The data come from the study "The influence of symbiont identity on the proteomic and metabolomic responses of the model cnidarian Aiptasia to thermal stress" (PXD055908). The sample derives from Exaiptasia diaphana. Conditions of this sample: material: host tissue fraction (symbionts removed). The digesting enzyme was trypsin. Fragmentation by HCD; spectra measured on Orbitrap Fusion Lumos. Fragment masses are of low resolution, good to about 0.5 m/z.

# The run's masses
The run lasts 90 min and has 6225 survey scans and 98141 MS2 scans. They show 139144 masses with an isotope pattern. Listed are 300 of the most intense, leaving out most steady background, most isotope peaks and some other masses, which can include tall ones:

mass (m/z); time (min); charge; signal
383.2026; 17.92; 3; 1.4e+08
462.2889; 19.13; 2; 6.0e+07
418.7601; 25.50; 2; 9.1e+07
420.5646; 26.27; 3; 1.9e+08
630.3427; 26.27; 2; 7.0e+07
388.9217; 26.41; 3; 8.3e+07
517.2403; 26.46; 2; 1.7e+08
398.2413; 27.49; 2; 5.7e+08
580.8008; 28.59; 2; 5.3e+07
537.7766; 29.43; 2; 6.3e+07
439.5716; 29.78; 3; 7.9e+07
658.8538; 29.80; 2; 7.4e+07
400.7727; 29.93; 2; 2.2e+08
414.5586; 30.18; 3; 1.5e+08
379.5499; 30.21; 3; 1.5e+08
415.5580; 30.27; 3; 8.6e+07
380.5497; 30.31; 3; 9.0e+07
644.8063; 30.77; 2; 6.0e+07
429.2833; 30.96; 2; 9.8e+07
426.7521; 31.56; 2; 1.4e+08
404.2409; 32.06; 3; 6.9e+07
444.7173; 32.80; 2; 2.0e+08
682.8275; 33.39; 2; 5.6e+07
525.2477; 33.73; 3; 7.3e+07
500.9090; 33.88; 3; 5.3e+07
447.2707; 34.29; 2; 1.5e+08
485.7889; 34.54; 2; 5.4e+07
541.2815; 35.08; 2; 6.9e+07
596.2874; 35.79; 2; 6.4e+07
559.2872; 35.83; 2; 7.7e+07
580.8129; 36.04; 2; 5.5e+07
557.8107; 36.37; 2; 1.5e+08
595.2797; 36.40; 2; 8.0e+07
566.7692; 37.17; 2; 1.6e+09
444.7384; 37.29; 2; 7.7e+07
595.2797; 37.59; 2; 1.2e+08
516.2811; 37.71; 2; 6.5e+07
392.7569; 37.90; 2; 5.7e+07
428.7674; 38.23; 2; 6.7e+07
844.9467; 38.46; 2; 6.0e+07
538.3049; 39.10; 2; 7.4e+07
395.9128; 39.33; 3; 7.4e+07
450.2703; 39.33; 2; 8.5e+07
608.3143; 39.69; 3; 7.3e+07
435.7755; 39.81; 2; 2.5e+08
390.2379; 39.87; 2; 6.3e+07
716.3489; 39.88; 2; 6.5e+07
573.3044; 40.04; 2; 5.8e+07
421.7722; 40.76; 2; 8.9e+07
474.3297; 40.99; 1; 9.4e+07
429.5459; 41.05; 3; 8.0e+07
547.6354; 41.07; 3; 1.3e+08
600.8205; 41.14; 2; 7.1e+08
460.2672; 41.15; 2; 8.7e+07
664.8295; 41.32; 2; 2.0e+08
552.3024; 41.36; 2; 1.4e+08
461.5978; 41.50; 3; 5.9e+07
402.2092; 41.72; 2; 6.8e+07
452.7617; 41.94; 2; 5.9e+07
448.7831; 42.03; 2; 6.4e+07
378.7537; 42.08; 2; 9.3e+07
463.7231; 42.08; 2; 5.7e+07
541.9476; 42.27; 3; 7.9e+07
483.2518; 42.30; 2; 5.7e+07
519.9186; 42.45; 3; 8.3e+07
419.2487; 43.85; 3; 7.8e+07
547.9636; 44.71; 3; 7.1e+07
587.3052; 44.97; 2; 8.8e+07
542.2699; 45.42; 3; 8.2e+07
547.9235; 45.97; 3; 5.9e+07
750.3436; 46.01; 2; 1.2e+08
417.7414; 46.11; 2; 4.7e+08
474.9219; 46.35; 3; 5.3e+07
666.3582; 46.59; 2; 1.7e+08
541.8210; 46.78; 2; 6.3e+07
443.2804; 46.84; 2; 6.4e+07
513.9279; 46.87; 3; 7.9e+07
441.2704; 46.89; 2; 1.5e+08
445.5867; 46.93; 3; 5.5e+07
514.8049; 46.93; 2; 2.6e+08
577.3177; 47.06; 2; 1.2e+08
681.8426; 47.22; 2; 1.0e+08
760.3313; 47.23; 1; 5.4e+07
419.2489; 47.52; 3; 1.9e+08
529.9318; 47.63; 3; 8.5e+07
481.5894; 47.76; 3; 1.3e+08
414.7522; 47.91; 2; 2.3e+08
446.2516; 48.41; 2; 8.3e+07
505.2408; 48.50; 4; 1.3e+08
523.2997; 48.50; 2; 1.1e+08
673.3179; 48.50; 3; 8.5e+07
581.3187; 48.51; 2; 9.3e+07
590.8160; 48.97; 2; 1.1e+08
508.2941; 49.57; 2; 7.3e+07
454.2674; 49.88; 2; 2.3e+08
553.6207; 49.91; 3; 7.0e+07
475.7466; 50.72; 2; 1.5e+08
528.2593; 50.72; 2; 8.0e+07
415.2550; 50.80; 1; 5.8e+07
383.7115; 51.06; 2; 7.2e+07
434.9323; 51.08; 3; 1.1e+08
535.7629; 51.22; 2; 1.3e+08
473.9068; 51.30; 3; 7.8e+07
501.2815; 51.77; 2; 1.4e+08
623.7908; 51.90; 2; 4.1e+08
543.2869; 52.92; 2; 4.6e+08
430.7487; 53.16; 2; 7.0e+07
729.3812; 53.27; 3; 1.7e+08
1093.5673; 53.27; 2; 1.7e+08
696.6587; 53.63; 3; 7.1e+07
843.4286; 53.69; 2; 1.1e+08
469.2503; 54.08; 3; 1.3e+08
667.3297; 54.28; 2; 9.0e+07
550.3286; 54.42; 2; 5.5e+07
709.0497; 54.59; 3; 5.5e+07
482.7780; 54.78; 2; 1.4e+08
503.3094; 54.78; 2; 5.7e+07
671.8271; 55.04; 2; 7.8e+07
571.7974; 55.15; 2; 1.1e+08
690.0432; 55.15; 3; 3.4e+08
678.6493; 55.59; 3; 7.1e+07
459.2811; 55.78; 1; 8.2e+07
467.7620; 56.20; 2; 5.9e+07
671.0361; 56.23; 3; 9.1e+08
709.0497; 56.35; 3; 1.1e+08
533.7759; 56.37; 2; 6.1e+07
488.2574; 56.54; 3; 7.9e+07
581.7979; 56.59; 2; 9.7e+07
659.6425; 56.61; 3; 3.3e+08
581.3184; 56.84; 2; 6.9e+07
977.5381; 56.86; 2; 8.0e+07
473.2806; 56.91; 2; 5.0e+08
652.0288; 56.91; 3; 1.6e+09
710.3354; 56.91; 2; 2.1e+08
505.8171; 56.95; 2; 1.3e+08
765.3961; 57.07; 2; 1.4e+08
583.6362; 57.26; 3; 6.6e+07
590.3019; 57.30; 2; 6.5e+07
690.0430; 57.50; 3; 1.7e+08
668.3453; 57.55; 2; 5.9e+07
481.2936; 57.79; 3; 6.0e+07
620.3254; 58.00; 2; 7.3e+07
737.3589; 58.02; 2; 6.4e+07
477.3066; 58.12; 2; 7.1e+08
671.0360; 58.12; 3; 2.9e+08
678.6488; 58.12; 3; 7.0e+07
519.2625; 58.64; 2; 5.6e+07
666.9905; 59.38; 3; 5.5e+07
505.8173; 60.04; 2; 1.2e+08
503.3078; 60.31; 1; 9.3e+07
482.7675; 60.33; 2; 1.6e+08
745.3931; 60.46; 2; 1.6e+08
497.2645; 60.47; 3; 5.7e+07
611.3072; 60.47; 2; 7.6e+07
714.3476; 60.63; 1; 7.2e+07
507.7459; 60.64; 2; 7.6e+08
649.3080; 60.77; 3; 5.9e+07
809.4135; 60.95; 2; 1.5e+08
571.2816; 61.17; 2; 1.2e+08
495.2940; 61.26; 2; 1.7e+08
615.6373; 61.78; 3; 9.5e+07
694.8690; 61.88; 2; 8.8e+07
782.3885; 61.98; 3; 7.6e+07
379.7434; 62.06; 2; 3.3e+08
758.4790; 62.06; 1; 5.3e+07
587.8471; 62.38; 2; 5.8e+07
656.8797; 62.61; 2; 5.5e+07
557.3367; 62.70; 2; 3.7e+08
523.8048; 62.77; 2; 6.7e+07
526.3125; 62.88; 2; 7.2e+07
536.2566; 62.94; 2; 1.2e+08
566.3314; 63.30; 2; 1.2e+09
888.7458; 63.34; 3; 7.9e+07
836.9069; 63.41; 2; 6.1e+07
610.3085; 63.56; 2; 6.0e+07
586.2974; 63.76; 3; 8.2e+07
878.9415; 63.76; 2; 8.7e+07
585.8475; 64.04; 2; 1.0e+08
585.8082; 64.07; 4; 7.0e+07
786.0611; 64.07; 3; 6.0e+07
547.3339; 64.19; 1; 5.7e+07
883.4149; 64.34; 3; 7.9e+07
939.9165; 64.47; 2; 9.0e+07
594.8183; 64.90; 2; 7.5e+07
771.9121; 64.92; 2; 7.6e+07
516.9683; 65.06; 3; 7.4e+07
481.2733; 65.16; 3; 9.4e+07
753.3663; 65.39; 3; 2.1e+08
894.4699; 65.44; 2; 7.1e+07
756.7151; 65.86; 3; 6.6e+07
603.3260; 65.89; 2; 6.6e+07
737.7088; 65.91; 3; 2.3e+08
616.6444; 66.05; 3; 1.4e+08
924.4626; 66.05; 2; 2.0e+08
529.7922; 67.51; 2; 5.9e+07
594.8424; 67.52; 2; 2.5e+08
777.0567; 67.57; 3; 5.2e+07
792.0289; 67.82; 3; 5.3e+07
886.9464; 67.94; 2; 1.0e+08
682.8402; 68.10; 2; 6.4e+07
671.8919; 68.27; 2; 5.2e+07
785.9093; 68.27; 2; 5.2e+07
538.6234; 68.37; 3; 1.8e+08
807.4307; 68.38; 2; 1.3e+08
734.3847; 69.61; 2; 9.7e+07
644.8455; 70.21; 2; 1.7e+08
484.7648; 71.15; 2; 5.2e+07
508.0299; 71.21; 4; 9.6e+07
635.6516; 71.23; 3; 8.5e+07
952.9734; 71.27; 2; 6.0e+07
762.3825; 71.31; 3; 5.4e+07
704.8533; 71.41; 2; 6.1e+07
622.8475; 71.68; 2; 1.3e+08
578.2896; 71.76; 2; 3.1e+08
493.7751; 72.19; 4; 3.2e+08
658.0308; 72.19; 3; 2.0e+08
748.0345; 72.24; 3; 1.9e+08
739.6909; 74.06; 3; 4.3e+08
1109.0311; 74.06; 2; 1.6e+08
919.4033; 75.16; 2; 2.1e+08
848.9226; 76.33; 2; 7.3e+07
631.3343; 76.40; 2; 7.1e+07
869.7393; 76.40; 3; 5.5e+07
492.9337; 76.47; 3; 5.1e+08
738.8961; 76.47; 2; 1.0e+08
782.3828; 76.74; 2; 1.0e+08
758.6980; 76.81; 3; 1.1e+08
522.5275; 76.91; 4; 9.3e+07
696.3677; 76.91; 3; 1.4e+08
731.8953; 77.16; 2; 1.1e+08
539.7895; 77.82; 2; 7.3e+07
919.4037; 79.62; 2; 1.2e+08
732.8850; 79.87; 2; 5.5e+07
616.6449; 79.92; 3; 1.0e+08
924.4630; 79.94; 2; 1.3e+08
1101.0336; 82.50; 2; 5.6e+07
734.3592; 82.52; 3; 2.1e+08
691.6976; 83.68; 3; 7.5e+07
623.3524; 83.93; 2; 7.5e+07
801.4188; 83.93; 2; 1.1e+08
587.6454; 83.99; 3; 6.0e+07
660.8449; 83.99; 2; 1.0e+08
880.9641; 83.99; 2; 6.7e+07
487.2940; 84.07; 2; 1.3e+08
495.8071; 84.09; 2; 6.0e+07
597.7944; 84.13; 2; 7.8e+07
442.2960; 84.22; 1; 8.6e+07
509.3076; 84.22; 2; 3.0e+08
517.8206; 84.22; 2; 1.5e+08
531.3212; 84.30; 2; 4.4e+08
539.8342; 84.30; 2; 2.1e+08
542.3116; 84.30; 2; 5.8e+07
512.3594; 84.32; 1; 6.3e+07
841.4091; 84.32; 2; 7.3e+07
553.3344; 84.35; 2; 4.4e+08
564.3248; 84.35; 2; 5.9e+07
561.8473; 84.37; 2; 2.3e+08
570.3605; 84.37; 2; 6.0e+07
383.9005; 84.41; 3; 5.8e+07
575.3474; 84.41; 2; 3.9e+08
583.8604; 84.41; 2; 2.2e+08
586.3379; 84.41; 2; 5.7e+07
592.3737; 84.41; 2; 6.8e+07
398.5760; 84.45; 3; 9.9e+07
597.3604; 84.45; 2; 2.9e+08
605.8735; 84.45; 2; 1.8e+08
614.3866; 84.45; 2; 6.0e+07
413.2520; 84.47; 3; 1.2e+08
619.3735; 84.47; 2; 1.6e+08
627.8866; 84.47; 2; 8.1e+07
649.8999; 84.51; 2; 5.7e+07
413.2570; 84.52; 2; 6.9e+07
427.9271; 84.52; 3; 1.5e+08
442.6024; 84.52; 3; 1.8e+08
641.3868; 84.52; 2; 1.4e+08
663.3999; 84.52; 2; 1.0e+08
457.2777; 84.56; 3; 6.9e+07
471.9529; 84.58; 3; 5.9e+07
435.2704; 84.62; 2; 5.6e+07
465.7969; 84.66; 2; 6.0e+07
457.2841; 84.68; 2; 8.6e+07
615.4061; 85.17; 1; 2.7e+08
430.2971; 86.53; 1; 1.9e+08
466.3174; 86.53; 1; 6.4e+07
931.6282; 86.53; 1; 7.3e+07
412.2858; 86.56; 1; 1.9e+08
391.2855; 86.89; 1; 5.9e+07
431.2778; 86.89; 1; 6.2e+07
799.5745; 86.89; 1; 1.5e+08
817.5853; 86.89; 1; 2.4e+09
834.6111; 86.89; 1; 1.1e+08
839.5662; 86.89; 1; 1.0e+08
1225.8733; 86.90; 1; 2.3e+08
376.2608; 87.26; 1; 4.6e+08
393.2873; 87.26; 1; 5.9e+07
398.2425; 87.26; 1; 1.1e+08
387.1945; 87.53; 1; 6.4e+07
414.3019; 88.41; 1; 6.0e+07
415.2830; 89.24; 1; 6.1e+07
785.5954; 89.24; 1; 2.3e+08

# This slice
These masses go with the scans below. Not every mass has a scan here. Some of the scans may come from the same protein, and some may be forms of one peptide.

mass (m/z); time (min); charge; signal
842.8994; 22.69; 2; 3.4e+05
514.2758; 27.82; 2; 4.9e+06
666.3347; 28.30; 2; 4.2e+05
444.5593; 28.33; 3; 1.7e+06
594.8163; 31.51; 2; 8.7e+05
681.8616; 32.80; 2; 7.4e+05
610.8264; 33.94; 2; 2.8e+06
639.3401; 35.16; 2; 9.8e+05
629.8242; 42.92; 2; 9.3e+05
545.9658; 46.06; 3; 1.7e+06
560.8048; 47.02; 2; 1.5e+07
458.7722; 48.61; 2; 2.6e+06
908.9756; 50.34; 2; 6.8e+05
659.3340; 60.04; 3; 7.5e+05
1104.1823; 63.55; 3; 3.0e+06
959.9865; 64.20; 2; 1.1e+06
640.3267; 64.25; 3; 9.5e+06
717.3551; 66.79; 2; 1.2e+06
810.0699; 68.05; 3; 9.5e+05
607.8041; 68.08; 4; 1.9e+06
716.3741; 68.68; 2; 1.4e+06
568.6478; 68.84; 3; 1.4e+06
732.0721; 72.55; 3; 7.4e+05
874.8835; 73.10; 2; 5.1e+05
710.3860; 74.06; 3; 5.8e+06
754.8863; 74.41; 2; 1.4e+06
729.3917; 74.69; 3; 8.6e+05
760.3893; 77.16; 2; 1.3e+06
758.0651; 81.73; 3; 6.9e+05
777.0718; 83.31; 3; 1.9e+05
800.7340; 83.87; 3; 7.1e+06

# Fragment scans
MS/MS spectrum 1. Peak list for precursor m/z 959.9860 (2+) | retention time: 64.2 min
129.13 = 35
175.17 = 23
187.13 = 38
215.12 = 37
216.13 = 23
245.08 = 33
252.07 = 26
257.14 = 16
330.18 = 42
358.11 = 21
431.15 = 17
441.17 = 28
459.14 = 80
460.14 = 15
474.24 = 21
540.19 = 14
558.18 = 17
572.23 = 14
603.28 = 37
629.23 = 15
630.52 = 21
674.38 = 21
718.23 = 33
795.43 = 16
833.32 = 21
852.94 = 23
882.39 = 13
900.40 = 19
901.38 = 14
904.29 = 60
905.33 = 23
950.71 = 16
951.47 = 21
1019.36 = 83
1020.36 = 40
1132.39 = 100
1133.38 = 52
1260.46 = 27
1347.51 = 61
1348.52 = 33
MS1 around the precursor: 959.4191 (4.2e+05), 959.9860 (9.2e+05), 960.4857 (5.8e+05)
Assignment: TLDEISKLDADDESLVR
ID confidence: high, 99%
Protein: Rho GDP-dissociation inhibitor 3 (A0A913X887)
Peak annotations:
y1 175.17
y4 474.24
y5 603.28
y6 718.23
y7 833.32
y8 904.29
y9 1019.36
y10 1132.39
y11 1260.46
y12 1347.51
y12²⁺ 674.38
y14²⁺ 795.43
y15²⁺ 852.94
b2 215.12
b3 330.18
b4 459.14
b5 572.23
b8 900.40
y2-NH3 257.14
b4-H2O 441.17
b8-H2O 882.39
a2 187.13
a4 431.15
precursor-H2O²⁺ 950.71
b4 13C 460.14
b8 13C 901.38
y8 13C 905.33
y9 13C 1020.36
y10 13C 1133.38
y12 13C 1348.52

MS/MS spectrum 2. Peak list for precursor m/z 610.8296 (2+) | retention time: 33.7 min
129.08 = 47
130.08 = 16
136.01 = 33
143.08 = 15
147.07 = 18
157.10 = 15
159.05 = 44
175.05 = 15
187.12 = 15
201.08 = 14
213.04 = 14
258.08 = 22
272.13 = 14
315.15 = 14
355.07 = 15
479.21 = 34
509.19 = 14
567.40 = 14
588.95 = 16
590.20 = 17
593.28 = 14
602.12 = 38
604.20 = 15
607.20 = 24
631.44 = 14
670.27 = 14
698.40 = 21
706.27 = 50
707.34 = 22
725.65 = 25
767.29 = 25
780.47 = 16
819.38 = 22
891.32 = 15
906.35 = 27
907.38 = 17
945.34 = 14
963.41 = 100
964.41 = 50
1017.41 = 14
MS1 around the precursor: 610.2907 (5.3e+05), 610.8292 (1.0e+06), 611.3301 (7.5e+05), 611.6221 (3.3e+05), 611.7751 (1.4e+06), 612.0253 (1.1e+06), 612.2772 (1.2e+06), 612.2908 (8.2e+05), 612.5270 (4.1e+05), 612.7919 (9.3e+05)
Assignment: TGVGSIVQGTSSK
ID confidence: high, 99%
Protein: Peroxisomal multifunctional enzyme type 2 (A0A913Y5X7)
Peak annotations:
y1 147.07
y5 479.21
y6 607.20
y7 706.27
y8 819.38
y9 906.35
y10 963.41
b2 159.05
b3 258.08
b4 315.15
y1-H2O 129.08
y6-NH3 590.20
precursor-H2O²⁺ 602.12
y7 13C 707.34
y9 13C 907.38
y10 13C 964.41

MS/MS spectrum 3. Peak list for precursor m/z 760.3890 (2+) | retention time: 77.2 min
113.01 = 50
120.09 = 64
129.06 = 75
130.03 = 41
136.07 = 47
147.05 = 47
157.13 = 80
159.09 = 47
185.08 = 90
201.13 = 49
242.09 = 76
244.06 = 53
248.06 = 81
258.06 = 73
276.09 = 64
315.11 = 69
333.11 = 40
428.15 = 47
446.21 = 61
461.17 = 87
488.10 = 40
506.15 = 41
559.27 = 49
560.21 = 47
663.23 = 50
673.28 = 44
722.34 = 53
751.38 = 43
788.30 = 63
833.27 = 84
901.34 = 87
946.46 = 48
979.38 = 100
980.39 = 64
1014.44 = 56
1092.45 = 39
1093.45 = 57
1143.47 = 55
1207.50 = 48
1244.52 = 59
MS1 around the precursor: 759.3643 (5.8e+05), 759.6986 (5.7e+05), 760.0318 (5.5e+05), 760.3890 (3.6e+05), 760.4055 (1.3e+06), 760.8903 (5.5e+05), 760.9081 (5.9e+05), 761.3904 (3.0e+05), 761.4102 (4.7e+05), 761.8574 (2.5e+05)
Assignment: [+57.0215]-M[+15.9949]ATELLDLVAQDK
ID confidence: medium, 65%
Protein: Enoyl reductase (ER) domain-containing protein (A0A913XCW5), if the peptide is right
Peak annotations:
y1 147.05
y4 461.17
y5 560.21
y6 673.28
y7 788.30
y8 901.34
y9 1014.44
y10 1143.47
y11 1244.52
b2 276.09
b4 506.15
y1-H2O 129.06
b2-H2O 258.06
b4-H2O 488.10
a2 248.06
precursor-H2O²⁺ 751.38

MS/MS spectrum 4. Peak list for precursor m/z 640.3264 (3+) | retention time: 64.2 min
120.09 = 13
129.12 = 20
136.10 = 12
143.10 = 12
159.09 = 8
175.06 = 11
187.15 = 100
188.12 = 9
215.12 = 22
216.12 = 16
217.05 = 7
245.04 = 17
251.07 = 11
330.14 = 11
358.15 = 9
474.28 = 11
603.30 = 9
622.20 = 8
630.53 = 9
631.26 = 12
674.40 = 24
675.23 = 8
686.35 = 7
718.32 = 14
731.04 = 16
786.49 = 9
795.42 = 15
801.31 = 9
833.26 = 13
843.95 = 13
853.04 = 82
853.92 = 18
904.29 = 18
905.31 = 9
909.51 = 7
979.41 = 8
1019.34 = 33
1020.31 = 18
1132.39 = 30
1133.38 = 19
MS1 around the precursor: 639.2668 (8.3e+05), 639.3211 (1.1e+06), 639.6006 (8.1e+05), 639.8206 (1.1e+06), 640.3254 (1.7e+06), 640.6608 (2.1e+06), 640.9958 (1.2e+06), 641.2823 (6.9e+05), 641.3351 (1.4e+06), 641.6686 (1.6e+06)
Same neutral mass as scan 1, at another charge and at about the same time. Shared peaks include scan 1's y6, y7, y8, y9, y10, y12²⁺, y14²⁺ and y15²⁺.
Assignment: TLDEISKLDADDESLVR
ID confidence: high, 99%
Protein: Rho GDP-dissociation inhibitor 3 (A0A913X887)
Peak annotations:
y1 175.06
y4 474.28
y5 603.30
y6 718.32
y7 833.26
y8 904.29
y9 1019.34
y10 1132.39
y12²⁺ 674.40
y13²⁺ 731.04
y14²⁺ 795.42
y15²⁺ 853.04
y16²⁺ 909.51
b2 215.12
b3 330.14
y14-H2O²⁺ 786.49
y15-H2O²⁺ 843.95
a2 187.15
y11²⁺ or a6 631.26
y8 13C 905.31
y9 13C 1020.31
y10 13C 1133.38

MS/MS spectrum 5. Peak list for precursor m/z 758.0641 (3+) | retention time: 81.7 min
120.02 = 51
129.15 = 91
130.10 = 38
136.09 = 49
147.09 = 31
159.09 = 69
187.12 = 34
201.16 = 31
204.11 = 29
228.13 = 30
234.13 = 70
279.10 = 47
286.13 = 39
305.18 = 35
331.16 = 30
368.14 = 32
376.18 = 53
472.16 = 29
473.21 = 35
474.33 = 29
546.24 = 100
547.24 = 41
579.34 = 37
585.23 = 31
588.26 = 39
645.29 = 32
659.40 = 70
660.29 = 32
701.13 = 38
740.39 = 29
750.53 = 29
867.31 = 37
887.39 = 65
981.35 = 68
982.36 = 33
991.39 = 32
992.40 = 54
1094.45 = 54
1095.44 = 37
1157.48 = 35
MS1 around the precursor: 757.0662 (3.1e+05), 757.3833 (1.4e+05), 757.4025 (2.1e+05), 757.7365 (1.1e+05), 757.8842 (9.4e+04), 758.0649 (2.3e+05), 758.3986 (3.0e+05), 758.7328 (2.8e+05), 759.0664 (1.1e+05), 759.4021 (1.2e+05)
Assignment: VKPDC[+57.0215]VITLDDEDLIGIATGK
ID confidence: fairly high, 90%
Protein: Peroxisomal multifunctional enzyme type 2 (A0A913Y5X7)
Peak annotations:
y1 147.09
y2 204.11
y3 305.18
y4 376.18
y6 546.24
y7 659.40
y9 887.39
b2 228.13
b13²⁺ 750.53
y5-NH3 472.16
y6 13C 547.24
y7 13C 660.29

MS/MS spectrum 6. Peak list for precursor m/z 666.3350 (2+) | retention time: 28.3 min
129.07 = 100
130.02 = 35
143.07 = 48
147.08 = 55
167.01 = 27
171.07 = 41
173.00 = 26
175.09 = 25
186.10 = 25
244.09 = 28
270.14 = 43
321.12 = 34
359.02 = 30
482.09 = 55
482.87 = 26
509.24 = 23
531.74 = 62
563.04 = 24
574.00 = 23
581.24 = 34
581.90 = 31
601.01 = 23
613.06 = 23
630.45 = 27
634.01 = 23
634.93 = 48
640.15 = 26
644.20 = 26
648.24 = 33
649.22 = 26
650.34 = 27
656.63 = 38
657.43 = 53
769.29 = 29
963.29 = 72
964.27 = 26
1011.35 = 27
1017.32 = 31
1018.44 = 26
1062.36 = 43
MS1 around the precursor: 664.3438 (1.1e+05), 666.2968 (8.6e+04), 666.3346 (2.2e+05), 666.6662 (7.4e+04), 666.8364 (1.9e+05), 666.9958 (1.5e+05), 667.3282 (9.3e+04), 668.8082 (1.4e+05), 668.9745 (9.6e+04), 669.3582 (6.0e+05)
Assignment: AVVVH[+57.0215]EFGDSSK
ID confidence: fairly high, 90%
Protein: Enoyl reductase (ER) domain-containing protein (A0A913XCW5)
Peak annotations:
y1 147.08
y3 321.12
y6 640.15
y7 769.29
y8 963.29
y8²⁺ 482.09
y9 1062.36
y9²⁺ 531.74
y10²⁺ 581.24
b2 171.07
b3 270.14
b9 1011.35
y1-H2O 129.07
a2 143.07
precursor-H2O²⁺ 657.43
y8 13C 964.27

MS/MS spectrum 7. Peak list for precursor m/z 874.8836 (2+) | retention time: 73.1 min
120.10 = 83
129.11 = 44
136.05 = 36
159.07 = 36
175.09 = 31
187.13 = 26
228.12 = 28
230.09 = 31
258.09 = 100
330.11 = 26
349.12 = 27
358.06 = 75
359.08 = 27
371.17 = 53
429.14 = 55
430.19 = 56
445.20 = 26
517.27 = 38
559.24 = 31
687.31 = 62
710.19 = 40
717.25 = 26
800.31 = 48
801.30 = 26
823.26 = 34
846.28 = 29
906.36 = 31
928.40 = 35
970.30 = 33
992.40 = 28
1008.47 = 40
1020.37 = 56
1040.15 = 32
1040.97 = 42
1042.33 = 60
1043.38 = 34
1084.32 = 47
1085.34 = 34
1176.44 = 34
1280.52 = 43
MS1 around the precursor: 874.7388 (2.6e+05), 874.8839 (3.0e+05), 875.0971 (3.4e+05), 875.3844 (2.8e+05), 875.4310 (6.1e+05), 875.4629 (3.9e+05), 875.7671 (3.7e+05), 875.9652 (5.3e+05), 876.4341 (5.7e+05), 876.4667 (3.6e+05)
Assignment: NSFC[+57.0215]GVNFIDIM[+15.9949]C[+57.0215]R
ID confidence: fairly high, 90%
Protein: Enoyl reductase (ER) domain-containing protein (A0A913XCW5)
Peak annotations:
y1 175.09
y5 710.19
y6 823.26
y7 970.30
y8 1084.32
b3 349.12
immonium F 120.10
y8 13C 1085.34

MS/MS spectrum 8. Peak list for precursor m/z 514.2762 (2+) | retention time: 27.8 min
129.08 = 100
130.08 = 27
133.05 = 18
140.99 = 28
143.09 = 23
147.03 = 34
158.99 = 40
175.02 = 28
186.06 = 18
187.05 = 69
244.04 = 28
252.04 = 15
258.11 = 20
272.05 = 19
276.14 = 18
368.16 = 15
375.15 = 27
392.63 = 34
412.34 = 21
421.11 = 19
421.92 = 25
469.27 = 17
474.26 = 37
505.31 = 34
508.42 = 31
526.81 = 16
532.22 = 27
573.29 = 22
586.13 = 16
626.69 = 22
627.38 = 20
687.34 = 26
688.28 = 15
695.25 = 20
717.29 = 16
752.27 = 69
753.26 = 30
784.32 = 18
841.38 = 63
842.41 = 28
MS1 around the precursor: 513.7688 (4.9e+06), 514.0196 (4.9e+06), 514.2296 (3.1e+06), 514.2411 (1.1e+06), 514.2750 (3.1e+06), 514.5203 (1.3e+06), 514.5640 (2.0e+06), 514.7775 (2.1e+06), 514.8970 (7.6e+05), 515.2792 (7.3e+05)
Assignment: GEGPNVVVEK
ID confidence: high, 99%
Protein: Rho GDP-dissociation inhibitor 3 (A0A913X887)
Peak annotations:
y1 147.03
y2 276.14
y3 375.15
y4 474.26
y5 573.29
y6 687.34
y7 784.32
y7²⁺ 392.63
y8 841.38
y8²⁺ 421.11
b2 187.05
b3 244.04
b8 752.27
y1-H2O 129.08
y2-H2O 258.11
a2 158.99
precursor-H2O²⁺ 505.31
y6 13C 688.28
b8 13C 753.26
y8 13C 842.41

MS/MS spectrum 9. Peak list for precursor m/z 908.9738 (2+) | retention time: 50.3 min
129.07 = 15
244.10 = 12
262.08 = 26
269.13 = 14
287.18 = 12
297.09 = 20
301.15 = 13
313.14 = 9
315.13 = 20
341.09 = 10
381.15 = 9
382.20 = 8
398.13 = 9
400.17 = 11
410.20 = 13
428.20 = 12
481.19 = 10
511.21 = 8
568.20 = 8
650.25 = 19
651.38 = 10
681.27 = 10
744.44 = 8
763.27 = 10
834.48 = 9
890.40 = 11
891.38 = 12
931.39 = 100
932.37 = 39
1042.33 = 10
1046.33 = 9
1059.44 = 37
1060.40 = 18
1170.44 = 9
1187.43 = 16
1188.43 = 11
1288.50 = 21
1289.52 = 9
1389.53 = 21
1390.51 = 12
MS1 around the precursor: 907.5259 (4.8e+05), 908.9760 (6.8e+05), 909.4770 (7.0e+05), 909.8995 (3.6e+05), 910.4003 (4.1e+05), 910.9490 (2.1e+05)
Assignment: GGSIITTQQPAITTADSR
ID confidence: high, 99%
Protein: Alpha-glucosidase (A0A913X4P1)
Peak annotations:
y2 262.08
y6 650.25
y7 763.27
y8 834.48
y9 931.39
y10 1059.44
y11 1187.43
y12 1288.50
y13 1389.53
b4 315.13
b5 428.20
y2-H2O 244.10
y10-NH3 1042.33
y11-NH3 1170.44
b4-H2O 297.09
b5-H2O 410.20
b6-H2O 511.21
a4 287.18
a5 400.17
y6 13C 651.38
y9 13C 932.37
y10 13C 1060.40
y11 13C 1188.43
y12 13C 1289.52
y13 13C 1390.51

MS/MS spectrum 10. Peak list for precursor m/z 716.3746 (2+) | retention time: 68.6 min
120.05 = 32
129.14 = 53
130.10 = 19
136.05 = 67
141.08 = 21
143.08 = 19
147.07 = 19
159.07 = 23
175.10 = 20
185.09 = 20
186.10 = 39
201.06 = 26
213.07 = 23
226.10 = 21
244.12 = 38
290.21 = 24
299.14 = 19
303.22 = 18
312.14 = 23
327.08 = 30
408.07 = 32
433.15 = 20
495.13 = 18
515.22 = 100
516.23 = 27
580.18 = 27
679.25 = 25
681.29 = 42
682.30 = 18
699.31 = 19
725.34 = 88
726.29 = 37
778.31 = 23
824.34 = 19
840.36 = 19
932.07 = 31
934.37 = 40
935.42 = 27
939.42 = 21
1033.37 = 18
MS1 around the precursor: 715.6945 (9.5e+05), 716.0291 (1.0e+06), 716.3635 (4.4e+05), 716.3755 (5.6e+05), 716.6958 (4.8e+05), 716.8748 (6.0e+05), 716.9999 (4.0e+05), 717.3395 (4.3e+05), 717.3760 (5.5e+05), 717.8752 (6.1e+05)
Assignment: LSYEDVPIPDVGK
ID confidence: high, 98%
Protein: Enoyl reductase (ER) domain-containing protein (A0A913XCW5)
Peak annotations:
y1 147.07
y3 303.22
y5 515.22
y7 725.34
y8 824.34
y9 939.42
b2 201.06
y1-H2O 129.14
y2-H2O 186.10
a5 580.18
a6 679.25
immonium Y 136.05
y5 13C 516.23
y7 13C 726.29

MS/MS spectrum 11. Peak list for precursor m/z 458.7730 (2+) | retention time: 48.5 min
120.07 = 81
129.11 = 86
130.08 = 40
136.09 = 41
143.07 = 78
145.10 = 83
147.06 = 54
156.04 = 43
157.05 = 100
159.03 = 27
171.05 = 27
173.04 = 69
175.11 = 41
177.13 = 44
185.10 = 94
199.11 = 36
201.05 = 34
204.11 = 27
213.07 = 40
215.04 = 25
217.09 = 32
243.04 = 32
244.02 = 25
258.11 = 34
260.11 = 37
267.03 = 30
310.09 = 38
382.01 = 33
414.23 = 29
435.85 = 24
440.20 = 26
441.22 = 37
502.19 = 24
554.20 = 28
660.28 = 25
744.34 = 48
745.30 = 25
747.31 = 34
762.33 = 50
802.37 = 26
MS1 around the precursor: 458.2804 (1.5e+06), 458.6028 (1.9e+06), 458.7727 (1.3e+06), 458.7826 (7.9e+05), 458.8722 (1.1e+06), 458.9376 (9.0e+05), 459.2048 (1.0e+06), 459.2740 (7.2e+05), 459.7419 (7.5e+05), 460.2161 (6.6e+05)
Assignment: TAEILELK
ID confidence: high, 98%
Protein: Peroxisomal multifunctional enzyme type 2 (A0A913Y5X7)
Peak annotations:
y1 147.06
y2 260.11
y4 502.19
y6 744.34
b2 173.04
y1-H2O 129.11
a2 145.10
y6 13C 745.30

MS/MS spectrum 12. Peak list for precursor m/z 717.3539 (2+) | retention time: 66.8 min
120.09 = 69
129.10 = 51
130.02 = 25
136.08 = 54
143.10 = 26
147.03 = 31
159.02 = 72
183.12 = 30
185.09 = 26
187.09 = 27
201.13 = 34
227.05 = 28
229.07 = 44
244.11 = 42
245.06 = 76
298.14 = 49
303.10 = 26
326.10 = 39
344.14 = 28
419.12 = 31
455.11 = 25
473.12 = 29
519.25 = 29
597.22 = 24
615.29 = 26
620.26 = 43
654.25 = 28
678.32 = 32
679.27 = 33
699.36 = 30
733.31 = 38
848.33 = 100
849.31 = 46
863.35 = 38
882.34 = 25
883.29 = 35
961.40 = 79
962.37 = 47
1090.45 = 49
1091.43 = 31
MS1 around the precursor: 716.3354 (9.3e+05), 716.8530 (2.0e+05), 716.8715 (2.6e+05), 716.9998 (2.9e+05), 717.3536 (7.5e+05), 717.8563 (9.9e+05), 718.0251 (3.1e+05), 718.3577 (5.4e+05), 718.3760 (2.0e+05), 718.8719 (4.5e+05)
Assignment: EDVEIDLTGDLSK
ID confidence: high, 99%
Protein: Rho GDP-dissociation inhibitor 3 (A0A913X887)
Peak annotations:
y1 147.03
y5 519.25
y6 620.26
y7 733.31
y8 848.33
y9 961.40
y10 1090.45
b2 245.06
b3 344.14
b4 473.12
y1-H2O 129.10
b2-H2O 227.05
b3-H2O 326.10
b4-H2O 455.11
y8 13C 849.31
y9 13C 962.37
y10 13C 1091.43

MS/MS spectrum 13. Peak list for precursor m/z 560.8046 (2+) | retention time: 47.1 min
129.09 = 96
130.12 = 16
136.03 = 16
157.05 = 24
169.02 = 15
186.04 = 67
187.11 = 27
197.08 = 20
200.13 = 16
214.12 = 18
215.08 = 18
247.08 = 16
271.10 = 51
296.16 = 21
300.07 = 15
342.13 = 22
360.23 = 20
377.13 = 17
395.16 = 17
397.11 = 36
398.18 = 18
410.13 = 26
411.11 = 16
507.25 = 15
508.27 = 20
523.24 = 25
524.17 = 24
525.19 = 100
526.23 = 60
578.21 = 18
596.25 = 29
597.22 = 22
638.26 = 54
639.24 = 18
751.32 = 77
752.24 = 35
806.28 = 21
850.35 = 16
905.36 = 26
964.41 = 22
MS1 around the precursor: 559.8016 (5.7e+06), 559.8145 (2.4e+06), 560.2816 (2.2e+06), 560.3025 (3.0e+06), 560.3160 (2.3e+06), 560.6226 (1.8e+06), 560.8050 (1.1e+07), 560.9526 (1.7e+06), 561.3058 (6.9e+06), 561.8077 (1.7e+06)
Assignment: GVNVIYDGVGK
ID confidence: high, 99%
Protein: Enoyl reductase (ER) domain-containing protein (A0A913XCW5)
Peak annotations:
y4 360.23
y6 638.26
y7 751.32
y8 850.35
y9 964.41
b2 157.05
b3 271.10
y2-H2O 186.04
a2 129.09
a4 or y4-H2O 342.13
immonium Y 136.03
y6 13C 639.24
y7 13C 752.24

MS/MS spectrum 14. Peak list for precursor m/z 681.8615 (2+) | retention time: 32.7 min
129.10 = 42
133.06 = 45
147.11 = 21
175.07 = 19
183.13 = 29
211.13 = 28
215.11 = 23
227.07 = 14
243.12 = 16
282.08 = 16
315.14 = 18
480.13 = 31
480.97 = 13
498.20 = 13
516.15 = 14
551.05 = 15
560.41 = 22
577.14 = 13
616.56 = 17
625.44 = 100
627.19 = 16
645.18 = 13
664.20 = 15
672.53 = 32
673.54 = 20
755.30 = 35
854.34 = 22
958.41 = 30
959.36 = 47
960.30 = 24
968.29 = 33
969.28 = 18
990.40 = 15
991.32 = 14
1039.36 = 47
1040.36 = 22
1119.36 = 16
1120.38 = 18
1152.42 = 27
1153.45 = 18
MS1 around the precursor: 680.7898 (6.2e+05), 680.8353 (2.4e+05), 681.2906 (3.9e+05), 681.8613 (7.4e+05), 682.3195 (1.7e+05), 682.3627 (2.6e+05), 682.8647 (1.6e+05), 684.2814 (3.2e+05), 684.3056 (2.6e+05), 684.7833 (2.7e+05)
Assignment: IPLANVQEAHDR
ID confidence: high, 99%
Protein: Enoyl reductase (ER) domain-containing protein (A0A913XCW5)
Peak annotations:
y1 175.07
y4 498.20
y5 627.19
y6 755.30
y7 854.34
y8 968.29
y9 1039.36
y10 1152.42
y11²⁺ 625.44
b2 211.13
y4-H2O 480.13
a2 183.13
precursor-H2O²⁺ 672.53
y4-H2O 13C 480.97
y8 13C 969.28
y9 13C 1040.36
y10 13C 1153.45

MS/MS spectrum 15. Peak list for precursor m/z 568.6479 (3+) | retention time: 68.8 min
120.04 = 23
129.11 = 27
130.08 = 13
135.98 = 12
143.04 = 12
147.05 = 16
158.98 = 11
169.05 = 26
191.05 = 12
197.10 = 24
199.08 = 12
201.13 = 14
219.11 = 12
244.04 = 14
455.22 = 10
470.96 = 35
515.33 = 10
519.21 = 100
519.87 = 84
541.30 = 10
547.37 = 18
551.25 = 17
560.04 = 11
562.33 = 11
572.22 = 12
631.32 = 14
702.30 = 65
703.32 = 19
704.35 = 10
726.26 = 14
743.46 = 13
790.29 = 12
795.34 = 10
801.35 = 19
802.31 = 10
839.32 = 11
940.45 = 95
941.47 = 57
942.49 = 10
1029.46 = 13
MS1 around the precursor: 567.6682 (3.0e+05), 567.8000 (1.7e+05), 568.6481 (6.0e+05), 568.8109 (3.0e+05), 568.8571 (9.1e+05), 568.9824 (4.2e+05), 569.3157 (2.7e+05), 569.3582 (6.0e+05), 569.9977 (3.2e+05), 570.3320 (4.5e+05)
Assignment: M[+15.9949]ATELLDLVAQDKLK
ID confidence: high, 99%
Protein: Enoyl reductase (ER) domain-containing protein (A0A913XCW5)
Peak annotations:
y1 147.05
y5 631.32
y6 702.30
y7 801.35
y9 1029.46
y9²⁺ 515.33
y10²⁺ 572.22
y13²⁺ 743.46
y14³⁺ 519.87
b2 219.11
b5 562.33
b7 790.29
y1-H2O 129.11
a1 120.04
a2 191.05
y6 13C 703.32
y7 13C 802.31

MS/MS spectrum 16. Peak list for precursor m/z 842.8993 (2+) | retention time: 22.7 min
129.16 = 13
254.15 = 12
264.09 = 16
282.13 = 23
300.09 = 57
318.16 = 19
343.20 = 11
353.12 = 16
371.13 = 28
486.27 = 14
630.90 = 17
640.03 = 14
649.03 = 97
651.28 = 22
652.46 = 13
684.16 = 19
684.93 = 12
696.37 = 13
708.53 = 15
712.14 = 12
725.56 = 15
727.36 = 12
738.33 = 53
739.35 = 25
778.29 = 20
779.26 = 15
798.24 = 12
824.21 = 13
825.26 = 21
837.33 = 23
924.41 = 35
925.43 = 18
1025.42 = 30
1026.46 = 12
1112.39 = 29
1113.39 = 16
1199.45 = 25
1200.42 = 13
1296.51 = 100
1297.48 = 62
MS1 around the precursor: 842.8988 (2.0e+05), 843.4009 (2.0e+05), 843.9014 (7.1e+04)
Assignment: ESTAPSSTSVSSSSAATK
ID confidence: high, 99%
Protein: Cilia- and flagella-associated protein 36 (A0A913Y5K5)
Peak annotations:
y7 651.28
y8 738.33
y9 837.33
y10 924.41
y11 1025.42
y12 1112.39
y13 1199.45
y14 1296.51
y14²⁺ 649.03
y15²⁺ 684.16
y17²⁺ 778.29
b3 318.16
b5 486.27
b3-H2O 300.09
b4-H2O 371.13
y8 13C 739.35
y10 13C 925.43
y11 13C 1026.46
y12 13C 1113.39
y13 13C 1200.42
y14 13C 1297.48

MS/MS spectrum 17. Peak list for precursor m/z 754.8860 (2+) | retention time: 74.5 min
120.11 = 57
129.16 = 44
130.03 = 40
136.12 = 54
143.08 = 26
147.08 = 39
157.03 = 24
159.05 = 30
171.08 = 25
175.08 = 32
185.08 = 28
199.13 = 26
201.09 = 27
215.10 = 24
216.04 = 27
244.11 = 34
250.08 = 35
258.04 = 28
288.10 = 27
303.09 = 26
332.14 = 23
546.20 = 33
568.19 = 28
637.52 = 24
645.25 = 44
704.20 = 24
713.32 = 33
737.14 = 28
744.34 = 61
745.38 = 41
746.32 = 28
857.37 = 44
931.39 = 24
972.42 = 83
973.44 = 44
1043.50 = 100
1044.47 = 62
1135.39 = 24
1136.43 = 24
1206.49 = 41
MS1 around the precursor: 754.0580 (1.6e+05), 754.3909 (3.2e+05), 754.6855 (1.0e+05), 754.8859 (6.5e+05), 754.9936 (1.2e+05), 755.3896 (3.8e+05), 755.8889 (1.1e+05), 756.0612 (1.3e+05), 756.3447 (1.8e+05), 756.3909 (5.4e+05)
Assignment: STNYADLVVEEIR
ID confidence: high, 99%
Protein: Peroxisomal multifunctional enzyme type 2 (A0A913Y5X7)
Peak annotations:
y1 175.08
y2 288.10
y4 546.20
y5 645.25
y6 744.34
y7 857.37
y8 972.42
y9 1043.50
y10 1206.49
b3 303.09
y1-H2O 157.03
b2-H2O 171.08
immonium Y 136.12
y8 13C 973.44
y9 13C 1044.47

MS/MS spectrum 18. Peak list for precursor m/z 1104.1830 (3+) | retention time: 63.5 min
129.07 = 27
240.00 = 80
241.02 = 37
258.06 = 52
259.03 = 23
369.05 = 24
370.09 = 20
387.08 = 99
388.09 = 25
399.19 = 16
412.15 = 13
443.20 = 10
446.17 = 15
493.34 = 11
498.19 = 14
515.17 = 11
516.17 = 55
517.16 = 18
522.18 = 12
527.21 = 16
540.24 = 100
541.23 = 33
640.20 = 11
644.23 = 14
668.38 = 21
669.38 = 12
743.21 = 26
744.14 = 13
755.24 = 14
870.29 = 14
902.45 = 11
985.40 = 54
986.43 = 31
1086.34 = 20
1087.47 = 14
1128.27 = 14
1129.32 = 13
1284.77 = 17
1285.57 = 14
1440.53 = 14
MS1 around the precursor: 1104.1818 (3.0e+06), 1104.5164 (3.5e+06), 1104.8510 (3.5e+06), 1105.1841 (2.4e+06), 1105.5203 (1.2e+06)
Assignment: [+42.0106]-SQEEQVPSVDQIDDEEPEQTPGYKPPAQK
ID confidence: fairly high, 90%
Protein: Rho GDP-dissociation inhibitor 3 (A0A913X887)
Peak annotations:
y4 443.20
y5 540.24
y6 668.38
y9 985.40
y9²⁺ 493.34
y23²⁺ 1284.77
b2 258.06
b3 387.08
b4 516.17
b5 644.23
b6 743.21
y1-H2O 129.07
y5-H2O 522.18
b2-H2O 240.00
b3-H2O 369.05
b4-H2O 498.19
b3 13C 388.09
b4 13C 517.16
y5 13C 541.23
y6 13C 669.38
b6 13C 744.14
y9 13C 986.43

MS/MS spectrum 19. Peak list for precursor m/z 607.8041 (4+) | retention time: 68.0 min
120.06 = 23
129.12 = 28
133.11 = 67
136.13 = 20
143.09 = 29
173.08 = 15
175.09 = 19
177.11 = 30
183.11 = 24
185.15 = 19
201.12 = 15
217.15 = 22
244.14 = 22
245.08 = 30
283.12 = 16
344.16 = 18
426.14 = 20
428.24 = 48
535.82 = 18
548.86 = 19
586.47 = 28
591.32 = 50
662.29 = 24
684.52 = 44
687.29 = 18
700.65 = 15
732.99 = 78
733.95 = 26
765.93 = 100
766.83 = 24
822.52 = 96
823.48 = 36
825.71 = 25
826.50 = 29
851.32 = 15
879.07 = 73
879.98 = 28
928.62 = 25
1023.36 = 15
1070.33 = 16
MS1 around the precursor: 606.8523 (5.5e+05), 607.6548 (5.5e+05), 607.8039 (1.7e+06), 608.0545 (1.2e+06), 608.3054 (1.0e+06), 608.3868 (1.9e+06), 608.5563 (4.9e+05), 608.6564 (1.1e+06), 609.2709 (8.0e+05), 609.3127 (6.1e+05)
Assignment: EAGADEVILYSEKDFVEETKR
ID confidence: high, 99%
Protein: Enoyl reductase (ER) domain-containing protein (A0A913XCW5)
Peak annotations:
y1 175.09
y5 662.29
y8 1023.36
y11²⁺ 684.52
y12²⁺ 765.93
y13²⁺ 822.52
y13³⁺ 548.86
y14²⁺ 879.07
y14³⁺ 586.47
y15²⁺ 928.62
b2 201.12
b2-H2O 183.11
b5-H2O 426.14
a2 173.08
immonium F 120.06
immonium Y 136.13

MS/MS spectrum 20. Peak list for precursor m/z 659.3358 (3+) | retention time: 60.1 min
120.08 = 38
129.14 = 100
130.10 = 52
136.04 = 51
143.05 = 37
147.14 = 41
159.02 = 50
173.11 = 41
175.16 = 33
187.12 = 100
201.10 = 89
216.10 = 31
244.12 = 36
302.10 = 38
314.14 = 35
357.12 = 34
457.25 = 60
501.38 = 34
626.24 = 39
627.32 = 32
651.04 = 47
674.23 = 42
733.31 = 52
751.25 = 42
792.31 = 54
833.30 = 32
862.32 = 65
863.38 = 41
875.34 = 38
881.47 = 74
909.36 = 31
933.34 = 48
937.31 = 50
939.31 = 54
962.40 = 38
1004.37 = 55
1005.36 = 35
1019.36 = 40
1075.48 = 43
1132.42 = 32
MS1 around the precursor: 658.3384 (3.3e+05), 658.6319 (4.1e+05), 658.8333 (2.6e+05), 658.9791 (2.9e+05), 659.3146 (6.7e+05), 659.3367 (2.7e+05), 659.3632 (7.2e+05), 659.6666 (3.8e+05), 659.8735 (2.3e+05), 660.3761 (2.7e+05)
Assignment: [+57.0215]-TLDEISKLDADDESLVR
ID confidence: very low, 35%
Protein: Rho GDP-dissociation inhibitor 3 (A0A913X887), if the peptide is right
Peak annotations:
y1 175.16
y7 833.30
y9 1019.36
y10 1132.42
y12²⁺ 674.23
y16²⁺ 909.36
b1 159.02
a2 244.12

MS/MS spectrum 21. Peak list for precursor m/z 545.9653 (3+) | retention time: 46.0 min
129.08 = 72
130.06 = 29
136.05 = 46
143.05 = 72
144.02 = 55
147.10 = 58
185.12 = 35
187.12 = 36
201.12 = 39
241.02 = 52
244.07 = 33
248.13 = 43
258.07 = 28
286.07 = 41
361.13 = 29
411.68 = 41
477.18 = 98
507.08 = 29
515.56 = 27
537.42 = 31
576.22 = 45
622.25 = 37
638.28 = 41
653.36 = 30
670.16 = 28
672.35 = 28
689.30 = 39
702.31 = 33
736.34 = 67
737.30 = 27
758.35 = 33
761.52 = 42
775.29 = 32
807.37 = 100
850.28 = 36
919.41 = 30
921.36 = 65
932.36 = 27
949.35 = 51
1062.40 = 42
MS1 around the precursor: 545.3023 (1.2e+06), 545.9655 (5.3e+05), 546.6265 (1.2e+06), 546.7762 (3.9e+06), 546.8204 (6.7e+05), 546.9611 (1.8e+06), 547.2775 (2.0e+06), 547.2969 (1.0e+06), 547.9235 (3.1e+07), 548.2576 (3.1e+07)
Assignment: ITDGKGVNVIYDGVGK as its M+1 isotope
ID confidence: medium, 80%
Competing matches: IAKMMIEDVKTQTK (very low, 5%)
Protein: Enoyl reductase (ER) domain-containing protein (A0A913XCW5), if the peptide is right
Peak annotations (top candidate):
y1 147.10
y6 638.28
y8 850.28
y13²⁺ 653.36
y15²⁺ 761.52
b5²⁺ 258.07
y1-H2O 129.08
a2 187.12
immonium Y 136.05

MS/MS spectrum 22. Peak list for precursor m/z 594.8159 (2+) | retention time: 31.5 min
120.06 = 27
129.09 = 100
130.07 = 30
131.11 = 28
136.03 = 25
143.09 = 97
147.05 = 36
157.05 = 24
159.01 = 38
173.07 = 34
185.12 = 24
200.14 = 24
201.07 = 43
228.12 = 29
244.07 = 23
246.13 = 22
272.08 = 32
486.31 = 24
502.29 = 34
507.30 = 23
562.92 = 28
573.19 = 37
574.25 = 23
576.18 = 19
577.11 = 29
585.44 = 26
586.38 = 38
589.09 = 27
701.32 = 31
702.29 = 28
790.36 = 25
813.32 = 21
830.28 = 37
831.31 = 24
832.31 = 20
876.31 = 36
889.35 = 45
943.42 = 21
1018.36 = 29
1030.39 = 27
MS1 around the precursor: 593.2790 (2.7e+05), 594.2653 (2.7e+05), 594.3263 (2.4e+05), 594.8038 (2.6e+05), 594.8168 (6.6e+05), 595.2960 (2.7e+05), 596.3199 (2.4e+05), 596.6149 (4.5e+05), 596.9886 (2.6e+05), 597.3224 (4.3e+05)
Assignment: SASLEQAVQQK
ID confidence: high, 99%
Protein: Transforming acidic coiled-coil-containing protein C-terminal domain-containing protein (A0A913WXK6)
Peak annotations:
y1 147.05
y4 502.29
y5 573.19
y6 701.32
y7 830.28
y8 943.42
y9 1030.39
b2 159.01
b3 246.13
y1-H2O 129.09
y7-NH3 813.32
b3-H2O 228.12
y7 13C 831.31

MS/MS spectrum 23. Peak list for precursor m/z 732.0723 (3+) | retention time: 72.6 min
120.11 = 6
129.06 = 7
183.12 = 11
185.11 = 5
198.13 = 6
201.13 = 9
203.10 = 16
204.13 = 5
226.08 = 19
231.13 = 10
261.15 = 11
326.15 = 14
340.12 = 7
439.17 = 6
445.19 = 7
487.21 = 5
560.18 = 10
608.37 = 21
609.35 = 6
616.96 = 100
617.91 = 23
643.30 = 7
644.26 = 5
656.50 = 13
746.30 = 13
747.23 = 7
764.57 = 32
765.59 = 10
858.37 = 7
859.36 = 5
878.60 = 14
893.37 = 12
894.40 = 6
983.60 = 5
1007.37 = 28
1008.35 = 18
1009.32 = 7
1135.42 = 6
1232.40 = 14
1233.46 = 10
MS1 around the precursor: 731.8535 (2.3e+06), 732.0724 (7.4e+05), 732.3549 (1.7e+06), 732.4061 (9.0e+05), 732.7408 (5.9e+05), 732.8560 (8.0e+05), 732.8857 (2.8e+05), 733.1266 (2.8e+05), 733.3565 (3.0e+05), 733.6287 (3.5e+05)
Assignment: DIPIDLPSVDTAVSKPAASGLK
ID confidence: fairly high, 90%
Protein: Peroxisomal multifunctional enzyme type 2 (A0A913Y5X7)
Peak annotations:
y4²⁺ 203.10
y7 643.30
y9 858.37
y16²⁺ 764.57
y18²⁺ 878.60
y20²⁺ 983.60
b3 326.15
b4 439.17
y1-H2O 129.06
b7-H2O 746.30
a2 201.13
b7-H2O 13C 747.23

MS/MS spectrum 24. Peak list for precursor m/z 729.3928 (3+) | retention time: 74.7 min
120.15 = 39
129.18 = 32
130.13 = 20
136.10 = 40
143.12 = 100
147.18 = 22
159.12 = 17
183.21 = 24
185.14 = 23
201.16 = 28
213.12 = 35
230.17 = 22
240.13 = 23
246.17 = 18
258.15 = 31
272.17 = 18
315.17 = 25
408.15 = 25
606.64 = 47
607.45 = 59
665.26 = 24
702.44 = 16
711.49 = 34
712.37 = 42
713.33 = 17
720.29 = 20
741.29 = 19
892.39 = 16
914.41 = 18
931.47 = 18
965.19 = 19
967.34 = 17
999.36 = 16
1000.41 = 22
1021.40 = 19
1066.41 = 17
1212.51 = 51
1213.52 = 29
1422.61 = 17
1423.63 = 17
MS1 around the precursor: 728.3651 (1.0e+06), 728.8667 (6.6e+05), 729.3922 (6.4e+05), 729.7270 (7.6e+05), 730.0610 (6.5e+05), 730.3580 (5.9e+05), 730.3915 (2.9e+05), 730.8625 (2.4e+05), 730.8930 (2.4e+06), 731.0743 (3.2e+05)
Assignment: [+57.0215]-LSYEDVPIPDVGKEEVLVK
ID confidence: low, 40%
Competing matches: LSYE[+57.0215]DVPIPDVGKEEVLVK (very low, 15%); LSYED[+57.0215]VPIPDVGKEEVLVK (very low, 15%)
Protein: Enoyl reductase (ER) domain-containing protein (A0A913XCW5), if the peptide is right
Peak annotations (top candidate):
y1 147.18
y2 246.17
y9 1000.41
y11 1212.51
y11²⁺ 606.64
y13 1422.61
y13²⁺ 712.37
y17²⁺ 965.19
b2 258.15
b5 665.26
b16²⁺ 914.41
y1-H2O 129.18
b2-H2O 240.13
a1 143.12
a2 230.17
immonium Y 136.10
y11 13C 1213.52
y13 13C 1423.63

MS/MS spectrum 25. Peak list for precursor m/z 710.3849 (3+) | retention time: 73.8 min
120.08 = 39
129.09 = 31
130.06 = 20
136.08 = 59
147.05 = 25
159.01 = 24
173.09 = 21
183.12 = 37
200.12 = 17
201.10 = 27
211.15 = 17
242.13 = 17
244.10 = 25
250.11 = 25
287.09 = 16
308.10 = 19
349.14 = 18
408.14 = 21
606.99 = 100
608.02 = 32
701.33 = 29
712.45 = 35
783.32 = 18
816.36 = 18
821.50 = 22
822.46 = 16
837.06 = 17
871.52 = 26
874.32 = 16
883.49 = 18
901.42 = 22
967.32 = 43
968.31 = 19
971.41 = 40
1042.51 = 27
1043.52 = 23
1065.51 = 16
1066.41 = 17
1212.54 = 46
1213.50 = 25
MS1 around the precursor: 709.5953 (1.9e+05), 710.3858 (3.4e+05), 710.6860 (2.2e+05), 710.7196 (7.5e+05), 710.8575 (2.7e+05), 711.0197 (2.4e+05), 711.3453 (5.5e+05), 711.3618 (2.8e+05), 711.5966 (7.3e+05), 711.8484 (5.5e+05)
Relative to scan 10, the neutral mass is about 697.40 Da heavier. Shared peaks include that scan's b2 and y1. Shifted by that mass: that scan's y5 to 1212.54 (y11 here).
Assignment: LSYEDVPIPDVGKEEVLVK
ID confidence: fairly high, 90%
Protein: Enoyl reductase (ER) domain-containing protein (A0A913XCW5)
Peak annotations:
y1 147.05
y8 901.42
y11 1212.54
y11²⁺ 606.99
y16²⁺ 883.49
b2 201.10
y1-H2O 129.09
a2 173.09
immonium Y 136.08
y11 13C 1213.50

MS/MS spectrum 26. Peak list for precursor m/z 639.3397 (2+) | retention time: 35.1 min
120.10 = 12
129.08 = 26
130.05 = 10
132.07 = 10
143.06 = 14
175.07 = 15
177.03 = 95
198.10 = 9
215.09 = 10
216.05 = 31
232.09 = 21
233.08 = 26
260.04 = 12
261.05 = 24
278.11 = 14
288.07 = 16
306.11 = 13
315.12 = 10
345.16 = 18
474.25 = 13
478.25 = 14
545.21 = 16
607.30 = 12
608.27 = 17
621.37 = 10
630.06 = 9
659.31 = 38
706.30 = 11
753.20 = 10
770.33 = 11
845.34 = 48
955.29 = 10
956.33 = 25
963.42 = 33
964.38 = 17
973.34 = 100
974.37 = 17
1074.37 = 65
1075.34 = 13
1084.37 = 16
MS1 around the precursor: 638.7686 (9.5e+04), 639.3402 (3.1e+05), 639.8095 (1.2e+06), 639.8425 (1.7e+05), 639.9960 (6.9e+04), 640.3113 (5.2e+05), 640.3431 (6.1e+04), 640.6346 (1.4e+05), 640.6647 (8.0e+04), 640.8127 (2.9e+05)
Assignment: [+57.0215]-TGVGSIVQGTSSK
ID confidence: very low, 35%
Competing matches: GASVTSRNSSRR (very low, 30%)
Protein: Peroxisomal multifunctional enzyme type 2 (A0A913Y5X7), if the peptide is right
Peak annotations (top candidate):
y6 607.30
y7 706.30
y10 963.42
b2 216.05
b3 315.12
y1-H2O 129.08
b2-H2O 198.10
y10 13C 964.38

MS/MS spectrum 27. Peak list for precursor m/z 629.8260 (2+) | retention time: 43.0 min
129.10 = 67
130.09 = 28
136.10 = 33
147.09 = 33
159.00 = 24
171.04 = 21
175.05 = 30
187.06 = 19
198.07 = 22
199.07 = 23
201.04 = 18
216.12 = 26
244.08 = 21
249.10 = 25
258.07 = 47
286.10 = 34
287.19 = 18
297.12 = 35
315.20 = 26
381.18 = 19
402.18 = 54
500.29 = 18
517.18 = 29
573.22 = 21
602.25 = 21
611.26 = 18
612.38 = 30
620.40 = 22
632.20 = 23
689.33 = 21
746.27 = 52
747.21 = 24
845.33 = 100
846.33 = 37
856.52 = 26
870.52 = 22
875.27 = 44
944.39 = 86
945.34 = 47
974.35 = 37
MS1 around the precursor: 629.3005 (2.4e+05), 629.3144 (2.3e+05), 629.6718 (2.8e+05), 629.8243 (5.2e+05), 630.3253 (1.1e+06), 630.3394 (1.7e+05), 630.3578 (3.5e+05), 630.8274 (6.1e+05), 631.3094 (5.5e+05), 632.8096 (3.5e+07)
Assignment: GASVVVNDLGGDR
ID confidence: high, 99%
Protein: Peroxisomal multifunctional enzyme type 2 (A0A913Y5X7)
Peak annotations:
y1 175.05
y5 517.18
y6 632.20
y7 746.27
y8 845.33
y9 944.39
b2 129.10
b3 216.12
b4 315.20
b3-H2O 198.07
b4-H2O 297.12
y7 13C 747.21
y8 13C 846.33
y9 13C 945.34

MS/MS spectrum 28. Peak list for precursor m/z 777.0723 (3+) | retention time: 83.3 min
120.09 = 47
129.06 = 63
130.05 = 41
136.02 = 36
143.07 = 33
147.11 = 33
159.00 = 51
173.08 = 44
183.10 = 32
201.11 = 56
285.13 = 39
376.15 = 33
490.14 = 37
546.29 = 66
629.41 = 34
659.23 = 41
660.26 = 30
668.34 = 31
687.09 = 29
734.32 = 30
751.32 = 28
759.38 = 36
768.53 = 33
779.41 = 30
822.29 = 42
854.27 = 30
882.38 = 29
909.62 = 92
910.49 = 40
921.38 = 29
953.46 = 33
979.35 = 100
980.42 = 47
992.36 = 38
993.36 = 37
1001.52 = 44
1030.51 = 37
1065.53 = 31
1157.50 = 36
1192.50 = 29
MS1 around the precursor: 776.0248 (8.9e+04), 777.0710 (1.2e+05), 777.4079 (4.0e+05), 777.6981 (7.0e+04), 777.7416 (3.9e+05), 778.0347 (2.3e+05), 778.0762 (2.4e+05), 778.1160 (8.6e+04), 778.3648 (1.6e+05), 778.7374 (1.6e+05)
Assignment: [+57.0215]-VKPDC[+57.0215]VITLDDEDLIGIATGK
ID confidence: very low, 30%
Protein: Peroxisomal multifunctional enzyme type 2 (A0A913Y5X7), if the peptide is right
Peak annotations:
y1 147.11
y4 376.15
y6 546.29
y7 659.23
b2 285.13
b2²⁺ 143.07
b13²⁺ 779.41
b16²⁺ 921.38
a1 or y1-H2O 129.06

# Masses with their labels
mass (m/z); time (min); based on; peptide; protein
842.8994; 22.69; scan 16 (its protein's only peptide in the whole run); ESTAPSSTSVSSSSAATK; Cilia- and flagella-associated protein 36 (A0A913Y5K5) (rests on one peptide)
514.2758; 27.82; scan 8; GEGPNVVVEK; Rho GDP-dissociation inhibitor 3 (A0A913X887)
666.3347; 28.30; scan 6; AVVVH[+57.0215]EFGDSSK; Enoyl reductase (ER) domain-containing protein (A0A913XCW5)
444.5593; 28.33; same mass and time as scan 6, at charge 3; AVVVH[+57.0215]EFGDSSK; Enoyl reductase (ER) domain-containing protein (A0A913XCW5)
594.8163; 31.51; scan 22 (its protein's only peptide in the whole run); SASLEQAVQQK; Transforming acidic coiled-coil-containing protein C-terminal domain-containing protein (A0A913WXK6) (rests on one peptide)
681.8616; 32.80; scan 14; IPLANVQEAHDR; Enoyl reductase (ER) domain-containing protein (A0A913XCW5)
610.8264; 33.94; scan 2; TGVGSIVQGTSSK; Peroxisomal multifunctional enzyme type 2 (A0A913Y5X7)
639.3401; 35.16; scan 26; [+57.0215]-TGVGSIVQGTSSK (only a guess); Peroxisomal multifunctional enzyme type 2 (A0A913Y5X7), if the peptide is right
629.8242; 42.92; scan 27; GASVVVNDLGGDR; Peroxisomal multifunctional enzyme type 2 (A0A913Y5X7)
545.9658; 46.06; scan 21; ITDGKGVNVIYDGVGK as its M+1 isotope (uncertain); Enoyl reductase (ER) domain-containing protein (A0A913XCW5), if the peptide is right
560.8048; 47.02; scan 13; GVNVIYDGVGK; Enoyl reductase (ER) domain-containing protein (A0A913XCW5)
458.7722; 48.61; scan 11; TAEILELK; Peroxisomal multifunctional enzyme type 2 (A0A913Y5X7)
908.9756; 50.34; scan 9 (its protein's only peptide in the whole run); GGSIITTQQPAITTADSR; Alpha-glucosidase (A0A913X4P1) (rests on one peptide)
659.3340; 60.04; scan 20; [+57.0215]-TLDEISKLDADDESLVR (only a guess); Rho GDP-dissociation inhibitor 3 (A0A913X887), if the peptide is right
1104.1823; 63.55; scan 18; [+42.0106]-SQEEQVPSVDQIDDEEPEQTPGYKPPAQK; Rho GDP-dissociation inhibitor 3 (A0A913X887)
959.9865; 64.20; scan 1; TLDEISKLDADDESLVR; Rho GDP-dissociation inhibitor 3 (A0A913X887)
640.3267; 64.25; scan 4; TLDEISKLDADDESLVR; Rho GDP-dissociation inhibitor 3 (A0A913X887)
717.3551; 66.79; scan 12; EDVEIDLTGDLSK; Rho GDP-dissociation inhibitor 3 (A0A913X887)
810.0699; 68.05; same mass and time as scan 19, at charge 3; EAGADEVILYSEKDFVEETKR; Enoyl reductase (ER) domain-containing protein (A0A913XCW5)
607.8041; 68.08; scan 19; EAGADEVILYSEKDFVEETKR; Enoyl reductase (ER) domain-containing protein (A0A913XCW5)
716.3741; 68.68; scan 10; LSYEDVPIPDVGK; Enoyl reductase (ER) domain-containing protein (A0A913XCW5)
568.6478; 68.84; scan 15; M[+15.9949]ATELLDLVAQDKLK; Enoyl reductase (ER) domain-containing protein (A0A913XCW5)
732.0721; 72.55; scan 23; DIPIDLPSVDTAVSKPAASGLK; Peroxisomal multifunctional enzyme type 2 (A0A913Y5X7)
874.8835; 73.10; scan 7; NSFC[+57.0215]GVNFIDIM[+15.9949]C[+57.0215]R; Enoyl reductase (ER) domain-containing protein (A0A913XCW5)
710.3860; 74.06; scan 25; LSYEDVPIPDVGKEEVLVK; Enoyl reductase (ER) domain-containing protein (A0A913XCW5)
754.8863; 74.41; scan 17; STNYADLVVEEIR; Peroxisomal multifunctional enzyme type 2 (A0A913Y5X7)
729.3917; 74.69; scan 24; [+57.0215]-LSYEDVPIPDVGKEEVLVK (only a guess); Enoyl reductase (ER) domain-containing protein (A0A913XCW5), if the peptide is right
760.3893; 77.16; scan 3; [+57.0215]-M[+15.9949]ATELLDLVAQDK (uncertain); Enoyl reductase (ER) domain-containing protein (A0A913XCW5), if the peptide is right
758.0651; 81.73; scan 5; VKPDC[+57.0215]VITLDDEDLIGIATGK; Peroxisomal multifunctional enzyme type 2 (A0A913Y5X7)
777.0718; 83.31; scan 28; [+57.0215]-VKPDC[+57.0215]VITLDDEDLIGIATGK (only a guess); Peroxisomal multifunctional enzyme type 2 (A0A913Y5X7), if the peptide is right
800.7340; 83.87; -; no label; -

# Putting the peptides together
- Scans 1, 4, 8, 12 and 18: 4 peptides of Rho GDP-dissociation inhibitor 3 (A0A913X887). These scans cover residues 2-47, 61-70 and 79-91 of its 198 residues. Scan 20 may belong here too.
- Scans 2, 5, 11, 17, 23 and 27: 6 peptides of Peroxisomal multifunctional enzyme type 2 (A0A913Y5X7). These scans cover residues 33-45, 51-63, 294-301, 589-610 and 656-689 of its 723 residues. Scans 26 and 28 may belong here too.
- Scans 6, 7, 10, 13, 14, 15, 19 and 25: 8 peptides of Enoyl reductase (ER) domain-containing protein (A0A913XCW5). These scans cover residues 32-76, 212-232, 238-248, 307-321 and 328-339 of its 353 residues. Scans 3, 21 and 24 may belong here too.